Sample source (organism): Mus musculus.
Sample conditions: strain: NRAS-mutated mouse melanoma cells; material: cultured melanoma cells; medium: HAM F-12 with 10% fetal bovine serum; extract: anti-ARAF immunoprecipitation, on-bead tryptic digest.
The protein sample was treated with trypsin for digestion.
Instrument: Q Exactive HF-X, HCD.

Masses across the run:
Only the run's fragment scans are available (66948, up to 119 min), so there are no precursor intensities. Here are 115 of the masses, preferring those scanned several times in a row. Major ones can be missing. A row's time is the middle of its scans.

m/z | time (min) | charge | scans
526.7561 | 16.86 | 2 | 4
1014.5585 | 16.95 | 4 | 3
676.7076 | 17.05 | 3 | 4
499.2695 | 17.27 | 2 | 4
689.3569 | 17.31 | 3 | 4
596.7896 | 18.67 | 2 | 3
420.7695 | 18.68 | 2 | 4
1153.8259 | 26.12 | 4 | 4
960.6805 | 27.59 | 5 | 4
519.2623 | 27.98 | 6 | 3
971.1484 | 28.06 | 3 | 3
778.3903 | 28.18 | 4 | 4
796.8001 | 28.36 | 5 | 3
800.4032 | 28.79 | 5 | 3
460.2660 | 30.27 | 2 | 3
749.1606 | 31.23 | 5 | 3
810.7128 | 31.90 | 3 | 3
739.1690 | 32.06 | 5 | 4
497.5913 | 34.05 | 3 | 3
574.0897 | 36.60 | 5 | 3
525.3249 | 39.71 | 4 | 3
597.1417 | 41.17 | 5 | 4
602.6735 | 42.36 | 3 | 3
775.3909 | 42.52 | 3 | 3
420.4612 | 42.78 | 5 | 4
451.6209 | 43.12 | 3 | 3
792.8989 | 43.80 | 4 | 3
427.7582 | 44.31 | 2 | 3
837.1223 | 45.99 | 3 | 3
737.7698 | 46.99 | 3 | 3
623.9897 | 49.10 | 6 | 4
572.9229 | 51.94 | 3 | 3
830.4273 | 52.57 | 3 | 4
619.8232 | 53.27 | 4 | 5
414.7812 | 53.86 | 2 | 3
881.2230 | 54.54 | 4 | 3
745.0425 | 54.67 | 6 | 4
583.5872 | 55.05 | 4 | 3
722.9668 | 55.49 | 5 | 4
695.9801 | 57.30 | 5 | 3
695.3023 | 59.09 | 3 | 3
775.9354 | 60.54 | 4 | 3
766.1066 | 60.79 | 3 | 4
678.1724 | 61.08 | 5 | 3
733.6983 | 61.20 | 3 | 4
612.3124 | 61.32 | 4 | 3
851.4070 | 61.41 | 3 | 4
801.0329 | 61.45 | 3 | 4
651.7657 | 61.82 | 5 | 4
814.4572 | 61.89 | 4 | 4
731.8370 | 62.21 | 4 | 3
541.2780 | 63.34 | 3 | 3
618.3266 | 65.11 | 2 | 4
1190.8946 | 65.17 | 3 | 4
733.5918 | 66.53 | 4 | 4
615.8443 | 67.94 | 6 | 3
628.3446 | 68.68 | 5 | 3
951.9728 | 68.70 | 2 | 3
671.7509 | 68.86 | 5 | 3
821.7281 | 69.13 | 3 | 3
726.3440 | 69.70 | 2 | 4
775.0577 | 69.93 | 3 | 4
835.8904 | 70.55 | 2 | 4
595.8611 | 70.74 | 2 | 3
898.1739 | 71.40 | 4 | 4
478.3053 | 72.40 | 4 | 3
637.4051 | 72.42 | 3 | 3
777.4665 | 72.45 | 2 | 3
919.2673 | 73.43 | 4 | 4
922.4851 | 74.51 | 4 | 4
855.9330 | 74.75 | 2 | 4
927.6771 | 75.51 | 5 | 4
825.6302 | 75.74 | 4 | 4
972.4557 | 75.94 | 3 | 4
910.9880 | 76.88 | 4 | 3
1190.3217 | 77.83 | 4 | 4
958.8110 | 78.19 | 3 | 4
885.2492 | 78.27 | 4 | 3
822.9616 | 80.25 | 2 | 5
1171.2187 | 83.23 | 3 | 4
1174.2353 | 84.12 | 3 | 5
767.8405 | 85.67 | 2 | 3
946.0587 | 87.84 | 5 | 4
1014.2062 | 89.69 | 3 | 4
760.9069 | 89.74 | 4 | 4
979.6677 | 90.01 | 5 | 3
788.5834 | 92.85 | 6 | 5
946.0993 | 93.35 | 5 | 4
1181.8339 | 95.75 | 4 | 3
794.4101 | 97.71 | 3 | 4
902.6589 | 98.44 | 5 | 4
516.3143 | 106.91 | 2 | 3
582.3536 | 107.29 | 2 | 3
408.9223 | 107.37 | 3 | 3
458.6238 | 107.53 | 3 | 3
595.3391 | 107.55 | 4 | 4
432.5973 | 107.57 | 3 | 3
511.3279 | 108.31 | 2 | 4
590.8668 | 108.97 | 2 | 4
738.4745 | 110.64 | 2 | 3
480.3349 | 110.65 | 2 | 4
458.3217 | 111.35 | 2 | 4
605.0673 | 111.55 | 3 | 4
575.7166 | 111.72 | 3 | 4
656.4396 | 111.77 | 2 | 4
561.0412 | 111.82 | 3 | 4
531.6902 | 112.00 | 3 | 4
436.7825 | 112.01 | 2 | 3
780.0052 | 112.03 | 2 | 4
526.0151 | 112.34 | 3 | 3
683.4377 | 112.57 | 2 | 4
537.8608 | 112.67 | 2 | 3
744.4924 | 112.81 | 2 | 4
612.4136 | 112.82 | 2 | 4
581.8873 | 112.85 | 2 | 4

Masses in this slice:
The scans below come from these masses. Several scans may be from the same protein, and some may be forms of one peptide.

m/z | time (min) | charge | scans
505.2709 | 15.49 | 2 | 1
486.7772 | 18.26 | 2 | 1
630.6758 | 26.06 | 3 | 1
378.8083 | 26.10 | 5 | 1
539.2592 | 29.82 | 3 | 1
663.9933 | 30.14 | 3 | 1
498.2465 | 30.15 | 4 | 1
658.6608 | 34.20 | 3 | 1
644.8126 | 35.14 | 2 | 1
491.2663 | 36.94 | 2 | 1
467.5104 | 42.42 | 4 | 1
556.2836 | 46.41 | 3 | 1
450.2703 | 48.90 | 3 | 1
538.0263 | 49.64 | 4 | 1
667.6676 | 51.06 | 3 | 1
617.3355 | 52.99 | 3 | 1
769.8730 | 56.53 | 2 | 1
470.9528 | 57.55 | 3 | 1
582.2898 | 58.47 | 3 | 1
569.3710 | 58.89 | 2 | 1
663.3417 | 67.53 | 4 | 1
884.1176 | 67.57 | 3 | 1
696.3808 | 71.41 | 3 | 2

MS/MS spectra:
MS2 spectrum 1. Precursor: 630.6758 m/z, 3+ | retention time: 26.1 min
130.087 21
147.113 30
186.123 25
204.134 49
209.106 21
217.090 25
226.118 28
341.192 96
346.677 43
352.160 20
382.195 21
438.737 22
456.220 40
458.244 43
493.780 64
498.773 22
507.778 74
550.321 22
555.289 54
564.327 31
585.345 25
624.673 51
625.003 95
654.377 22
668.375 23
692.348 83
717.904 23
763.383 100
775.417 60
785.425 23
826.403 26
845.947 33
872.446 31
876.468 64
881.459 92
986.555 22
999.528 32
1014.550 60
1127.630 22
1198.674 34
What each peak is: {"130.087": "y1-17", "147.113": "y1", "186.123": "y2-18", "204.134": "y2", "341.192": "y3", "346.677": "y6^2", "352.160": "internal-HVD", "382.195": "y7^2", "438.737": "y8^2", "456.220": "y4", "458.244": "b8^2", "498.773": "b9-18^2", "507.778": "b9^2", "555.289": "y5", "624.673": "prec-18^3", "625.003": "prec-17^3", "668.375": "b12^2", "692.348": "y6", "717.904": "b13^2", "763.383": "y7", "775.417": "b14^2", "845.947": "y15^2", "876.468": "y8", "881.459": "y16^2", "986.555": "a9", "1014.550": "b9", "1127.630": "b10", "1198.674": "b11"}
Candidate peptides:
* KANIRNMSVIAHVDHGK: very high, 99%
From: Elongation factor 2 (Eef2, P58252)

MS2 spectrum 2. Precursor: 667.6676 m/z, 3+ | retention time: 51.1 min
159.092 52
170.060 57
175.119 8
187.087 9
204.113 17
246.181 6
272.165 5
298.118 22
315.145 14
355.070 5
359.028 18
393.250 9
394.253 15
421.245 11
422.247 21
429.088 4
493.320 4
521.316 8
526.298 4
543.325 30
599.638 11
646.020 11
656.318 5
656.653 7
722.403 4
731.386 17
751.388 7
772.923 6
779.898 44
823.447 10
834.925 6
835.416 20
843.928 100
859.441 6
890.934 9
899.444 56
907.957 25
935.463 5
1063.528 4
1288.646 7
What each peak is: {"159.092": "imm W", "175.119": "y1", "272.165": "y5^2", "298.118": "b2-17", "315.145": "b2", "526.298": "y5-17", "543.325": "y5", "731.386": "y7", "751.388": "y14^2", "779.898": "y15^2", "834.925": "y16-18^2", "835.416": "y16-17^2", "843.928": "y16^2", "859.441": "y8", "899.444": "y17-17^2", "907.957": "y17^2", "1063.528": "y10", "1288.646": "y12"}
Candidate peptides:
* WQQGGRPQGFQGMPSALR: very high, 99%
From: Polyadenylate-binding protein (Pabpc4, A3KFU5)

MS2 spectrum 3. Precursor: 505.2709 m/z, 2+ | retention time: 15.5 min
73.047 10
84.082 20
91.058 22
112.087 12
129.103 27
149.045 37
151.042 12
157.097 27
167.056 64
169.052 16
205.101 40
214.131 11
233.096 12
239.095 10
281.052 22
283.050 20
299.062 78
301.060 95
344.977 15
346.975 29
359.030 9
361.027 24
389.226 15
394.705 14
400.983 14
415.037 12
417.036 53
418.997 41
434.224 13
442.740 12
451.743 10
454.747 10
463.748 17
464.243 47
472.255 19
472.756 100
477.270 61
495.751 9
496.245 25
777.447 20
What each peak is: {"84.082": "imm K-17", "129.103": "y1-18", "205.101": "a2", "233.096": "b2", "389.226": "y7^2", "454.747": "y8^2", "777.447": "y7"}
Candidate peptides:
* TMSAKEKSK: high, 90%
From: High mobility group protein B2 (Hmgb2, P30681)

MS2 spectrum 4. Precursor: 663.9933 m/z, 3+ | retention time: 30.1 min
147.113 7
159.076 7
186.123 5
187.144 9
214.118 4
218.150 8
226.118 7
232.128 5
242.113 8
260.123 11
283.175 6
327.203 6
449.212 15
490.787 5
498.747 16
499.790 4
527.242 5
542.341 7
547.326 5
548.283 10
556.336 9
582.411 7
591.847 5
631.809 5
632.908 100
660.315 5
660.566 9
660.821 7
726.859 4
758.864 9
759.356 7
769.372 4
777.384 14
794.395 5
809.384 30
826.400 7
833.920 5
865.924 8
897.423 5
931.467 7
What each peak is: {"147.113": "y1", "159.076": "b2", "232.128": "a3", "242.113": "b3-18", "260.123": "b3", "726.859": "y12-64^2", "758.864": "y12^2", "777.384": "y6-17", "794.395": "y6", "809.384": "y13^2", "865.924": "y14^2", "931.467": "y7"}
Candidate peptides:
* TGTITTFEHAHNMRVM(ox)K: low, 60%
* TGTITTFEHAHNM(ox)RVMK: very low, 30%
From: Elongation factor 2 (Eef2, P58252)

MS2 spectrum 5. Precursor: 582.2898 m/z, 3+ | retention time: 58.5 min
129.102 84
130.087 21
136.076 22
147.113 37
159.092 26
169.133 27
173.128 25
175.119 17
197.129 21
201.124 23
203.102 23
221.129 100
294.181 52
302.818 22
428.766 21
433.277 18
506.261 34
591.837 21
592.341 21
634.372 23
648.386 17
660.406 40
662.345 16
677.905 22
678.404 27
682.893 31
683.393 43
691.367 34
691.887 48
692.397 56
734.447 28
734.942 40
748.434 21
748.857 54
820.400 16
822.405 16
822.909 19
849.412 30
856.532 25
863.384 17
What each peak is: {"129.102": "y1-18", "130.087": "y1-17", "147.113": "y1", "221.129": "a2", "294.181": "y2", "506.261": "y4", "822.405": "y13^2", "822.909": "y13^2 iso1", "849.412": "b7"}
Candidate peptides:
* TFDIRTDFDKPDFK: high, 90%
From: S1 RNA-binding domain-containing protein 1 (Srbd1, Q497V5)

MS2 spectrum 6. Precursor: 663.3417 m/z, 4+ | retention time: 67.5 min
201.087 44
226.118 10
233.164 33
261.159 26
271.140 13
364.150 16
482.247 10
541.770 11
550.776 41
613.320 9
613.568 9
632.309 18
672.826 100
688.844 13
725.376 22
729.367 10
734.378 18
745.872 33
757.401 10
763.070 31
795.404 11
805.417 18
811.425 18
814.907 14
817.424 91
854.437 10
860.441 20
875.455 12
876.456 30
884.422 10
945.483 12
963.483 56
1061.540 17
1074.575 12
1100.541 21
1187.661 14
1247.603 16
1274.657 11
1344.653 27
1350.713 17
What each peak is: {"201.087": "b2", "271.140": "internal-AAAG", "364.150": "b3", "482.247": "y10^2", "541.770": "y11-18^2", "550.776": "y11^2", "613.320": "y21^4", "613.568": "y21^4 iso1", "632.309": "y12^2", "688.844": "y13^2", "725.376": "y19^3", "734.378": "y7", "745.872": "y14^2", "763.070": "y20^3", "795.404": "y15^2", "805.417": "y8", "817.424": "y21^3", "860.441": "y22^3", "875.455": "b7", "876.456": "y9", "945.483": "y10-18", "963.483": "y10", "1061.540": "b8", "1100.541": "y11", "1274.657": "b10"}
Candidate peptides:
* AEYLLREWVNLYHSAAAGRDSTK: very high, 99%
From: CCR4-NOT transcription complex subunit 1 (Cnot1, Q6ZQ08)

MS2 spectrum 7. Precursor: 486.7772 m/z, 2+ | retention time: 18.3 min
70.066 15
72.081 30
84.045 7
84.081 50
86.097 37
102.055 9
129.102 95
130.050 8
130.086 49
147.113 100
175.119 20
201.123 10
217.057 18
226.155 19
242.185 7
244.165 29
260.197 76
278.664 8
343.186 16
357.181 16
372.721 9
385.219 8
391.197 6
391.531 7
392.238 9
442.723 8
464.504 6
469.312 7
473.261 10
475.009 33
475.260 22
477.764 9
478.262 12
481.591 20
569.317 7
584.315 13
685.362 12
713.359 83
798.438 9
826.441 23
What each peak is: {"72.081": "imm V", "84.045": "imm E-18", "84.081": "imm K-17", "86.097": "imm L/I", "102.055": "imm E", "129.102": "y1-18", "130.086": "y1-17", "147.113": "y1", "201.123": "a2", "242.185": "y2-18", "260.197": "y2", "357.181": "b6^2", "372.721": "y6^2", "385.219": "b3", "478.262": "prec-17^2", "584.315": "b5", "685.362": "a6", "713.359": "b6", "826.441": "b7"}
Candidate peptides:
* VERQAELK: very high, 99%
From: Polyadenylate-binding protein (Pabpc4, A3KFU5)

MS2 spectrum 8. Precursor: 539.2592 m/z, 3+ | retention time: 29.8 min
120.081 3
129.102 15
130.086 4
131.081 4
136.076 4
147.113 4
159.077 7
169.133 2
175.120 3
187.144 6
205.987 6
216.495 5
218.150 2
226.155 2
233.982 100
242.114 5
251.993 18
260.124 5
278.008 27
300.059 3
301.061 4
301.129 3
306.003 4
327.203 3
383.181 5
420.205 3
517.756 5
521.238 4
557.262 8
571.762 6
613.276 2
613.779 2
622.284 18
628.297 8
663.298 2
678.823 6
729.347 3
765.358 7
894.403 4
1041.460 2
What each peak is: {"120.081": "imm F", "131.081": "a2", "159.077": "b2", "175.120": "y1", "242.114": "b3-18", "260.124": "b3", "383.181": "y6^2", "420.205": "y3", "521.238": "y8^2", "557.262": "y4", "571.762": "y9^2", "613.276": "y10-18^2", "613.779": "y10-17^2", "622.284": "y10^2", "628.297": "y5", "678.823": "y11^2", "729.347": "y12^2", "765.358": "y6", "894.403": "y7", "1041.460": "y8"}
Candidate peptides:
* TGTITTFEHAHNMR: very high, 99%
From: Elongation factor 2 (Eef2, P58252)

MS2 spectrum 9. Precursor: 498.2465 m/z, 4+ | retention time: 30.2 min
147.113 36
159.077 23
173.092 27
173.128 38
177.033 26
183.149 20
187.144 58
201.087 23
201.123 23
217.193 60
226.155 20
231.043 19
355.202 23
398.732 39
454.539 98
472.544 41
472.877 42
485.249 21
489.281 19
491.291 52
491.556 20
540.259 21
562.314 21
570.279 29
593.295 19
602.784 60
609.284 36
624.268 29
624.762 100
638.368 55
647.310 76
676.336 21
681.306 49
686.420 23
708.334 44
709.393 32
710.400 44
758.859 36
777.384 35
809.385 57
Against scan 8, this peptide measures about 374.20 Da heavier. Shared peaks include that scan's b2. Shifted by that mass, divided by the ion's charge: scan 8's y6^2 to 570.279 (y9^2 here), y8^2 to 708.334 (y11^2 here), y9^2 to 758.859 (y12^2 here), y10^2 to 809.385 (y13^2 here).
What each peak is: {"147.113": "y1", "159.077": "b2", "355.202": "b4-18", "570.279": "y9^2", "676.336": "y11-64^2", "708.334": "y11^2", "758.859": "y12^2", "777.384": "y6-17", "809.385": "y13^2"}
Candidate peptides:
* TGTITTFEHAHNM(ox)RVMK: low, 55%
* TGTITTFEHAHNMRVM(ox)K: very low, 35%
From: Elongation factor 2 (Eef2, P58252)

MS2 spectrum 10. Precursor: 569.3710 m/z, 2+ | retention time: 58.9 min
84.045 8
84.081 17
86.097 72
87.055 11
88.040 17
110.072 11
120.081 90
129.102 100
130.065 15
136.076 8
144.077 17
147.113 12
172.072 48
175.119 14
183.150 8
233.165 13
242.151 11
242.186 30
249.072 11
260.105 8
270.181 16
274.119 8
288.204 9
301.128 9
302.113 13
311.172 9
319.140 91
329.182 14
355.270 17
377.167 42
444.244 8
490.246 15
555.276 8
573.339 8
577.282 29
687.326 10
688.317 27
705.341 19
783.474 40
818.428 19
What each peak is: {"84.081": "imm K-17", "86.097": "imm L/I", "175.119": "y1", "242.186": "b2", "288.204": "y2", "355.270": "b3", "573.339": "y5", "783.474": "y7"}
Candidate peptides:
* IKIPIPTSLR: very high, 98%
From: Large ribosomal subunit protein uL14m (Mrpl14, Q9D1I6)

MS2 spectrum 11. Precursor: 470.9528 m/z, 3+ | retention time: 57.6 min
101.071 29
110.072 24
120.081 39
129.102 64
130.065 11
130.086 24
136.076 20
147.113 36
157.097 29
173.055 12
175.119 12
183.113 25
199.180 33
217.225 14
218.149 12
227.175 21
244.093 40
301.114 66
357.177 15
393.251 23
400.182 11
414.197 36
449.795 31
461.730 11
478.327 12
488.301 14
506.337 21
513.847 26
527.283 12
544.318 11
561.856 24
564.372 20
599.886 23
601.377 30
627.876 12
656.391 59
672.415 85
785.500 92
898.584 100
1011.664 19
What each peak is: {"101.071": "imm Q", "129.102": "a2", "130.086": "y1-17", "147.113": "y1", "157.097": "b2", "173.055": "internal-GD", "199.180": "internal-IL-28", "227.175": "internal-IL", "244.093": "internal-DQ", "301.114": "internal-GDQ", "357.177": "internal-DQI", "393.251": "y7^2", "400.182": "b4", "414.197": "internal-GDQI", "449.795": "y8^2", "506.337": "y9^2", "561.856": "y10-17^2", "601.377": "y5", "627.876": "y11^2", "656.391": "y12^2", "672.415": "y6", "785.500": "y7", "898.584": "y8", "1011.664": "y9"}
Candidate peptides:
* VGDQILLAIRGQK: very high, 99%
From: Large ribosomal subunit protein uL14m (Mrpl14, Q9D1I6)

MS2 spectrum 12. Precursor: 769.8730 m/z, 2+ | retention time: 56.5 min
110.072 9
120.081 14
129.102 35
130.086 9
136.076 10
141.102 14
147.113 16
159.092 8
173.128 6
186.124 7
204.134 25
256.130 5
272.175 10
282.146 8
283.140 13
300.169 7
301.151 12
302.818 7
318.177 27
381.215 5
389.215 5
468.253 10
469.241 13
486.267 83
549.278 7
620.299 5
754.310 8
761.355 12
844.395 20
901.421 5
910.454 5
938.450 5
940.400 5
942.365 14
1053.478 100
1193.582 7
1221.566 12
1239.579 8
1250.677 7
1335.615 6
What each peak is: {"120.081": "imm F", "129.102": "y1-18", "130.086": "y1-17", "136.076": "imm Y", "147.113": "y1", "159.092": "imm W", "186.124": "y2-18", "204.134": "y2", "272.175": "a2", "283.140": "internal-PAN", "300.169": "b2", "301.151": "y6^2", "318.177": "y3", "389.215": "y4", "469.241": "y5-17", "486.267": "y5", "761.355": "prec-17^2", "910.454": "a7", "938.450": "b7", "1053.478": "b8", "1221.566": "b10", "1239.579": "y11", "1335.615": "b11"}
Candidate peptides:
* LWGDRYFDPANGK: very high, 99%
From: Elongation factor 2 (Eef2, P58252)

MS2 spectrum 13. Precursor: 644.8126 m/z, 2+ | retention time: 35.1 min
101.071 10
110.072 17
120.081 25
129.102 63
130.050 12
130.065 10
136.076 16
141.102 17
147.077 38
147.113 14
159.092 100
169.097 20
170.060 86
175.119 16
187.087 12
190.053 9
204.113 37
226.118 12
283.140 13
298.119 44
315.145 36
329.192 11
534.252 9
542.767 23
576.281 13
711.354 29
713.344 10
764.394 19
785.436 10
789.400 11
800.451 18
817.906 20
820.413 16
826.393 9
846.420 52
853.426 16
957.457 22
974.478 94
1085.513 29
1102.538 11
What each peak is: {"101.071": "imm Q", "120.081": "imm F", "130.050": "y1-17", "147.077": "y1", "159.092": "imm W", "226.118": "internal-PQ", "283.140": "internal-PQG", "298.119": "b2-17", "315.145": "b2", "576.281": "y5", "713.344": "b6", "789.400": "y7", "846.420": "y8", "957.457": "y9-17", "974.478": "y9", "1085.513": "y10-17", "1102.538": "y10"}
Candidate peptides:
* WQQGGRPQGFQ: very high, 99%
From: Polyadenylate-binding protein (Pabpc4, A3KFU5)

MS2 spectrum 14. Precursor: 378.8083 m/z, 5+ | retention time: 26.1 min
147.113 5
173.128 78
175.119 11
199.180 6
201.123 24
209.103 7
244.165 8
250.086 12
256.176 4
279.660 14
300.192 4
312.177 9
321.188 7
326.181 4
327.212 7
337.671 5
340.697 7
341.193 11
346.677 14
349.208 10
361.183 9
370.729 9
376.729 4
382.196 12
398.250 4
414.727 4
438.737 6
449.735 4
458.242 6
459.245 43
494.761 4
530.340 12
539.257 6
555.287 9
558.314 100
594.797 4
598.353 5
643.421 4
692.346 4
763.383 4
Same neutral mass as scan 1, at another charge and at about the same time. Shared peaks include scan 1's y1, y3, y5, y6, y6^2, y7, y7^2 and y8^2.
What each peak is: {"147.113": "y1", "300.192": "internal-SVI", "337.671": "y6-18^2", "340.697": "b6-17^2", "341.193": "y3", "346.677": "y6^2", "349.208": "b6^2", "382.196": "y7^2", "414.727": "b7^2", "438.737": "y8^2", "449.735": "b8-17^2", "458.242": "b8^2", "555.287": "y5", "692.346": "y6", "763.383": "y7"}
Candidate peptides:
* KANIRNMSVIAHVDHGK: very high, 99%
From: Elongation factor 2 (Eef2, P58252)

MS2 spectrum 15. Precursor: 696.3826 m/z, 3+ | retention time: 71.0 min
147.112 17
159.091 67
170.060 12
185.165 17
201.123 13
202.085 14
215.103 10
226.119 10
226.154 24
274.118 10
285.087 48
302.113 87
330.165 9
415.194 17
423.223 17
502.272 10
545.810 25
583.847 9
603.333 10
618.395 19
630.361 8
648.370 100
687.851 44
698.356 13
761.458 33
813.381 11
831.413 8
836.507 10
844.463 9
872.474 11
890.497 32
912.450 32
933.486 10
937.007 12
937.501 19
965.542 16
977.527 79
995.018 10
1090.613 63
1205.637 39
What each peak is: {"147.112": "y1", "215.103": "b2", "618.395": "y5", "836.507": "y7", "912.450": "b9", "965.542": "y8"}
Candidate peptides:
* VDAANRLGDPLEAFPVFKK: high, 90%
From: N-alpha-acetyltransferase 40 (Naa40, Q8VE10)
Apparently also in the isolation window: WDLSELPKFEK, charge 2, m/z 696.36; its peaks: b2 302.113, b3 415.194, y3 423.223, y5 648.370, y6 761.458, y7 890.497, y8 977.527, y9 1090.613, y10 1205.637

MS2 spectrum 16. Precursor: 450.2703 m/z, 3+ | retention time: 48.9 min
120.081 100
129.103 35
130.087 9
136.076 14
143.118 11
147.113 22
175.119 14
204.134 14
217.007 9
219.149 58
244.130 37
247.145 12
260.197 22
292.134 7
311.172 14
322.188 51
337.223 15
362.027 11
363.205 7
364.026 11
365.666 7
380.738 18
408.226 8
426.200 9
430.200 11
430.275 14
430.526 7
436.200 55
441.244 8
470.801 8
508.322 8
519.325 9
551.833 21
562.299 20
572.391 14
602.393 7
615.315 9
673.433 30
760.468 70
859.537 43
What each peak is: {"120.081": "imm F", "175.119": "y1", "219.149": "a2", "244.130": "internal-SGV", "247.145": "b2", "337.223": "y6^2", "380.738": "y7^2", "430.275": "y8^2", "470.801": "y9-18^2", "508.322": "y10^2", "551.833": "y11^2", "572.391": "y5", "673.433": "y6", "760.468": "y7", "859.537": "y8"}
Candidate peptides:
* VFSGVVSTGLKVR: very high, 99%
From: Elongation factor 2 (Eef2, P58252)

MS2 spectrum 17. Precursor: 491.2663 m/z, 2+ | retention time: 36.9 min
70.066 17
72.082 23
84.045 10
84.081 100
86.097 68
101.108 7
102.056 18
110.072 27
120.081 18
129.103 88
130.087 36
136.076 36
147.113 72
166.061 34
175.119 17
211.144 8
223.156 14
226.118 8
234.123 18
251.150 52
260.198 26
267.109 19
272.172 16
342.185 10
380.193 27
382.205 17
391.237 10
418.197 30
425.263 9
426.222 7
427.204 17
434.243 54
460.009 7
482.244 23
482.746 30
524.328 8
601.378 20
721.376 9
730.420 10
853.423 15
What each peak is: {"84.081": "imm K-17", "86.097": "imm L/I", "101.108": "a1", "129.103": "y1-18", "130.087": "y1-17", "136.076": "imm Y", "147.113": "y1", "226.118": "b2-18", "260.198": "y2", "482.746": "prec-17^2", "721.376": "y6-17", "853.423": "y7"}
Candidate peptides:
* KDLDSYLK: high, 90%
From: CCR4-NOT transcription complex subunit 1 (Cnot1, Q6ZQ08)
Apparently also in the isolation window: IHEPIMLK, charge 2, m/z 490.78; its peaks: b2 251.150, b3 380.193, y3 391.237, y5 601.378, y6 730.420

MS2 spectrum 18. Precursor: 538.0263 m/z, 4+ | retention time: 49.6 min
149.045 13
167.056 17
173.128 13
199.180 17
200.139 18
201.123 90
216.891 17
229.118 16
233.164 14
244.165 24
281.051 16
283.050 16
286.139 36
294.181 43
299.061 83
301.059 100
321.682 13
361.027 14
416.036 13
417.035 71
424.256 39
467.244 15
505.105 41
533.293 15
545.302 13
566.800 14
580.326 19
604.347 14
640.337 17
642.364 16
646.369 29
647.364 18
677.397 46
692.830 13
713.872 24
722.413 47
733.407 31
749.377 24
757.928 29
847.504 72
What each peak is: {"294.181": "y2", "467.244": "b3", "580.326": "b4"}
Candidate peptides:
* FYRLPQSALNTHQSPDFK: low, 60%
* something unlisted: low, 40%
From: Mitogen-activated protein kinase kinase kinase 20 (Map3k20, Q9ESL4), if the peptide is right

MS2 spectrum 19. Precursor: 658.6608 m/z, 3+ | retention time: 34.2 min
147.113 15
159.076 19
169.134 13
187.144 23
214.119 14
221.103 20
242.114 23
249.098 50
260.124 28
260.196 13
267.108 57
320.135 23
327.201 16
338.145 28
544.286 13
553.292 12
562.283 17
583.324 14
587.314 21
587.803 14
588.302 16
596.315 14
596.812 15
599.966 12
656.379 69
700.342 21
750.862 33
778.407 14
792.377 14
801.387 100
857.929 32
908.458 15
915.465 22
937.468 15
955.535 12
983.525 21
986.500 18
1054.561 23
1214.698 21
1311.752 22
Compared with scan 8, this peptide measures about 358.20 Da heavier. Shared peaks include scan 8's b2 and b3. Shifted by that mass, divided by the ion's charge: scan 8's y3 to 778.407 (y6 here), y4 to 915.465 (y7 here), y5 to 986.500 (y8 here), y6^2 to 562.283 (y9^2 here), y8^2 to 700.342 (y11^2 here).
What each peak is: {"147.113": "y1", "159.076": "b2", "242.114": "b3-18", "260.124": "b3", "320.135": "internal-EHA-18", "338.145": "internal-EHA", "562.283": "y9^2", "700.342": "y11^2", "750.862": "y12^2", "778.407": "y6", "792.377": "y13-18^2", "801.387": "y13^2", "857.929": "y14^2", "908.458": "y15^2", "915.465": "y7", "986.500": "y8"}
Candidate peptides:
* TGTITTFEHAHNMRVMK: very high, 99%
From: Elongation factor 2 (Eef2, P58252)

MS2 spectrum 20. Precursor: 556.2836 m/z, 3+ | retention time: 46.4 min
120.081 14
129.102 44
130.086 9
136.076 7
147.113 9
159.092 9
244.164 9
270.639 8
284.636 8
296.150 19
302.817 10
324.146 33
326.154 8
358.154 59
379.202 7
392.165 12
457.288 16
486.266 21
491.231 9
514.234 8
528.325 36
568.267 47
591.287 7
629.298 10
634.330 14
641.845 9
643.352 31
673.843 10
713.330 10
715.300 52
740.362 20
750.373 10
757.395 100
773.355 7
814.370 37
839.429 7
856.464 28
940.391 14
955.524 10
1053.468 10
What each peak is: {"120.081": "imm F", "129.102": "y1-18", "130.086": "y1-17", "136.076": "imm Y", "147.113": "y1", "159.092": "imm W", "486.266": "y5", "591.287": "b9^2", "713.330": "y12^2"}
Candidate peptides:
* KLWGDRYFDPANGK: low, 60%
* something unlisted: low, 40%
From: Elongation factor 2 (Eef2, P58252), if the peptide is right
Apparently also in the isolation window: HWPFM(ox)VVNDAGRPK, charge 3, m/z 557.28; its peaks: y2 244.164, b2 324.146, y4 457.288, y5 528.325, b4 568.267, y6 643.352, b5 715.300, y7 757.395, b6 814.370, y8 856.464

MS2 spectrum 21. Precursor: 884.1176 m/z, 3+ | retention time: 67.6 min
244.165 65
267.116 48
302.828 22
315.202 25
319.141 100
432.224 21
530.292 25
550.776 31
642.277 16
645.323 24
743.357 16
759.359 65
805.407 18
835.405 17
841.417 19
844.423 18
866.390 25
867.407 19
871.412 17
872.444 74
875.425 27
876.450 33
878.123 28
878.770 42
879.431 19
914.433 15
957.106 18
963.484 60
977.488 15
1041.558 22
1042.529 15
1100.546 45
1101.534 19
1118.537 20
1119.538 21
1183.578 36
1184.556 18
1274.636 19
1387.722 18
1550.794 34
The same neutral mass as scan 6, in a different charge state and at about the same time. Shared peaks include scan 6's b10, y8, y9, y10, y11 and y11^2.
What each peak is: {"550.776": "y11^2", "645.323": "y6-18", "805.407": "y8", "844.423": "b13^2", "876.450": "y9", "878.123": "prec-18^3", "879.431": "b14-17^2", "963.484": "y10", "1100.546": "y11", "1274.636": "b10", "1387.722": "b11", "1550.794": "b12"}
Candidate peptides:
* AEYLLREWVNLYHSAAAGRDSTK: high, 90%
From: CCR4-NOT transcription complex subunit 1 (Cnot1, Q6ZQ08)

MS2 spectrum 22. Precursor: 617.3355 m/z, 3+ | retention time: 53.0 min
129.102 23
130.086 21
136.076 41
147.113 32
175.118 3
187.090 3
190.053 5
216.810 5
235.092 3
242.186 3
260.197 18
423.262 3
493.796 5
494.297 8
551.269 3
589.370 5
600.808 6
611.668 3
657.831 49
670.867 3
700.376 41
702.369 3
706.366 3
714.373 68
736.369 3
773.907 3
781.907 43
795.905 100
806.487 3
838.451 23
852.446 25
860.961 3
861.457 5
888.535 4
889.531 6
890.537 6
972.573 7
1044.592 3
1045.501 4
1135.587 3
What each peak is: {"129.102": "y1-18", "130.086": "y1-17", "136.076": "imm Y", "147.113": "y1", "242.186": "y2-18", "260.197": "y2", "423.262": "y3", "600.808": "b10^2", "657.831": "b11^2", "670.867": "y11^2", "714.373": "b12^2", "736.369": "b6-17", "795.905": "b13^2", "852.446": "b14^2"}
Candidate peptides:
* (pyro)-QERISRYQGVNLYIK: very high, 99%
From: Polyadenylate-binding protein (Pabpc4, A3KFU5)

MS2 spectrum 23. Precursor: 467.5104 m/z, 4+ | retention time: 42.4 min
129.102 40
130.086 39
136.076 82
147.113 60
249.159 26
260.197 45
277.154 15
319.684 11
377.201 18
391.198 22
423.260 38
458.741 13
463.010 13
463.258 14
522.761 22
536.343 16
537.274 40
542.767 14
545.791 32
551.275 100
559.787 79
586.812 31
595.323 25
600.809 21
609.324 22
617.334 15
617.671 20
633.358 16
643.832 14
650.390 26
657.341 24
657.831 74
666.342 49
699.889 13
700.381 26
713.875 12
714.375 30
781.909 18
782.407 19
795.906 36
Compared with scan 22, the neutral mass is about 17.03 Da heavier. Recurring here: scan 22's y1, y2 and y3. Moved by the same mass, divided by the ion's charge: scan 22's b10^2 to 609.324, b11^2 to 666.342.
What each peak is: {"129.102": "y1-18", "130.086": "y1-17", "136.076": "imm Y", "147.113": "y1", "249.159": "internal-LY-28", "260.197": "y2", "277.154": "internal-LY", "377.201": "b6-17^2", "391.198": "internal-NLY", "423.260": "y3", "463.010": "prec-18^4", "463.258": "prec-17^4", "522.761": "b8-17^2", "536.343": "y4", "551.275": "b9-17^2", "559.787": "b9^2", "600.809": "b10-17^2", "609.324": "b10^2", "633.358": "y5-17", "650.390": "y5", "657.341": "b11-18^2", "657.831": "b11-17^2", "666.342": "b11^2", "713.875": "b12-18^2", "714.375": "b12-17^2", "795.906": "b13-17^2"}
Candidate peptides:
* QERISRYQGVNLYIK: high, 90%
From: Polyadenylate-binding protein (Pabpc4, A3KFU5)

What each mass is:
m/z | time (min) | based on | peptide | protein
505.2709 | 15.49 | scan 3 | TMSAKEKSK | Hmgb2
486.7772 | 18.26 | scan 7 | VERQAELK | Pabpc4
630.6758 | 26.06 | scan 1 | KANIRNMSVIAHVDHGK | Eef2
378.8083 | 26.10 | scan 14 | KANIRNMSVIAHVDHGK | Eef2
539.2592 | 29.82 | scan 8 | TGTITTFEHAHNMR | Eef2
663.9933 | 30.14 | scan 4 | TGTITTFEHAHNMRVM(ox)K (site uncertain) | Eef2
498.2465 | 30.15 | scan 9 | TGTITTFEHAHNM(ox)RVMK (site uncertain) | Eef2
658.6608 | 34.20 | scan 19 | TGTITTFEHAHNMRVMK | Eef2
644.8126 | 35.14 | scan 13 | WQQGGRPQGFQ | Pabpc4
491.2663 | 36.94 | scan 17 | KDLDSYLK | Cnot1
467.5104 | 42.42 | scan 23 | QERISRYQGVNLYIK | Pabpc4
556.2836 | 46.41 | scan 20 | KLWGDRYFDPANGK (uncertain) | Eef2, if the peptide is right
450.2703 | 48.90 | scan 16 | VFSGVVSTGLKVR | Eef2
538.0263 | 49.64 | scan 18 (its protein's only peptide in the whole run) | FYRLPQSALNTHQSPDFK (uncertain) | Map3k20, if the peptide is right (rests on one peptide)
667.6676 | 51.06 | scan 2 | WQQGGRPQGFQGMPSALR | Pabpc4
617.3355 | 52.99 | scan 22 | (pyro)-QERISRYQGVNLYIK | Pabpc4
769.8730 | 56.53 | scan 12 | LWGDRYFDPANGK | Eef2
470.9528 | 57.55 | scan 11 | VGDQILLAIRGQK | Mrpl14
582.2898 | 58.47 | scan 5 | TFDIRTDFDKPDFK | Srbd1
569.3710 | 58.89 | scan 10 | IKIPIPTSLR | Mrpl14
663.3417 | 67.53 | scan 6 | AEYLLREWVNLYHSAAAGRDSTK | Cnot1
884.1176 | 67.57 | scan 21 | AEYLLREWVNLYHSAAAGRDSTK | Cnot1
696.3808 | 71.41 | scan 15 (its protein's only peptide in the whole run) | VDAANRLGDPLEAFPVFKK | Naa40 (rests on one peptide)

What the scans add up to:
- Scans 1, 4, 8, 9, 12, 14, 16 and 19: 5 peptides of Elongation factor 2 (Eef2, P58252). These scans cover residues 16-32, 260-272, 416-428 and 482-498 of its 858 residues. Scan 20 may belong here too.
- Scans 2, 7, 13, 22 and 23: 4 peptides of Polyadenylate-binding protein (Pabpc4, A3KFU5). These scans cover residues 270-277, 285-299 and 437-454 of its 631 residues.
- Scans 6, 17 and 21: 2 peptides of CCR4-NOT transcription complex subunit 1 (Cnot1, Q6ZQ08). These scans cover residues 1851-1873 and 2177-2184 of its 2375 residues.
- Scans 10 and 11: 2 peptides of Large ribosomal subunit protein uL14m (Mrpl14, Q9D1I6). These scans cover residues 69-81 and 119-128 of its 145 residues.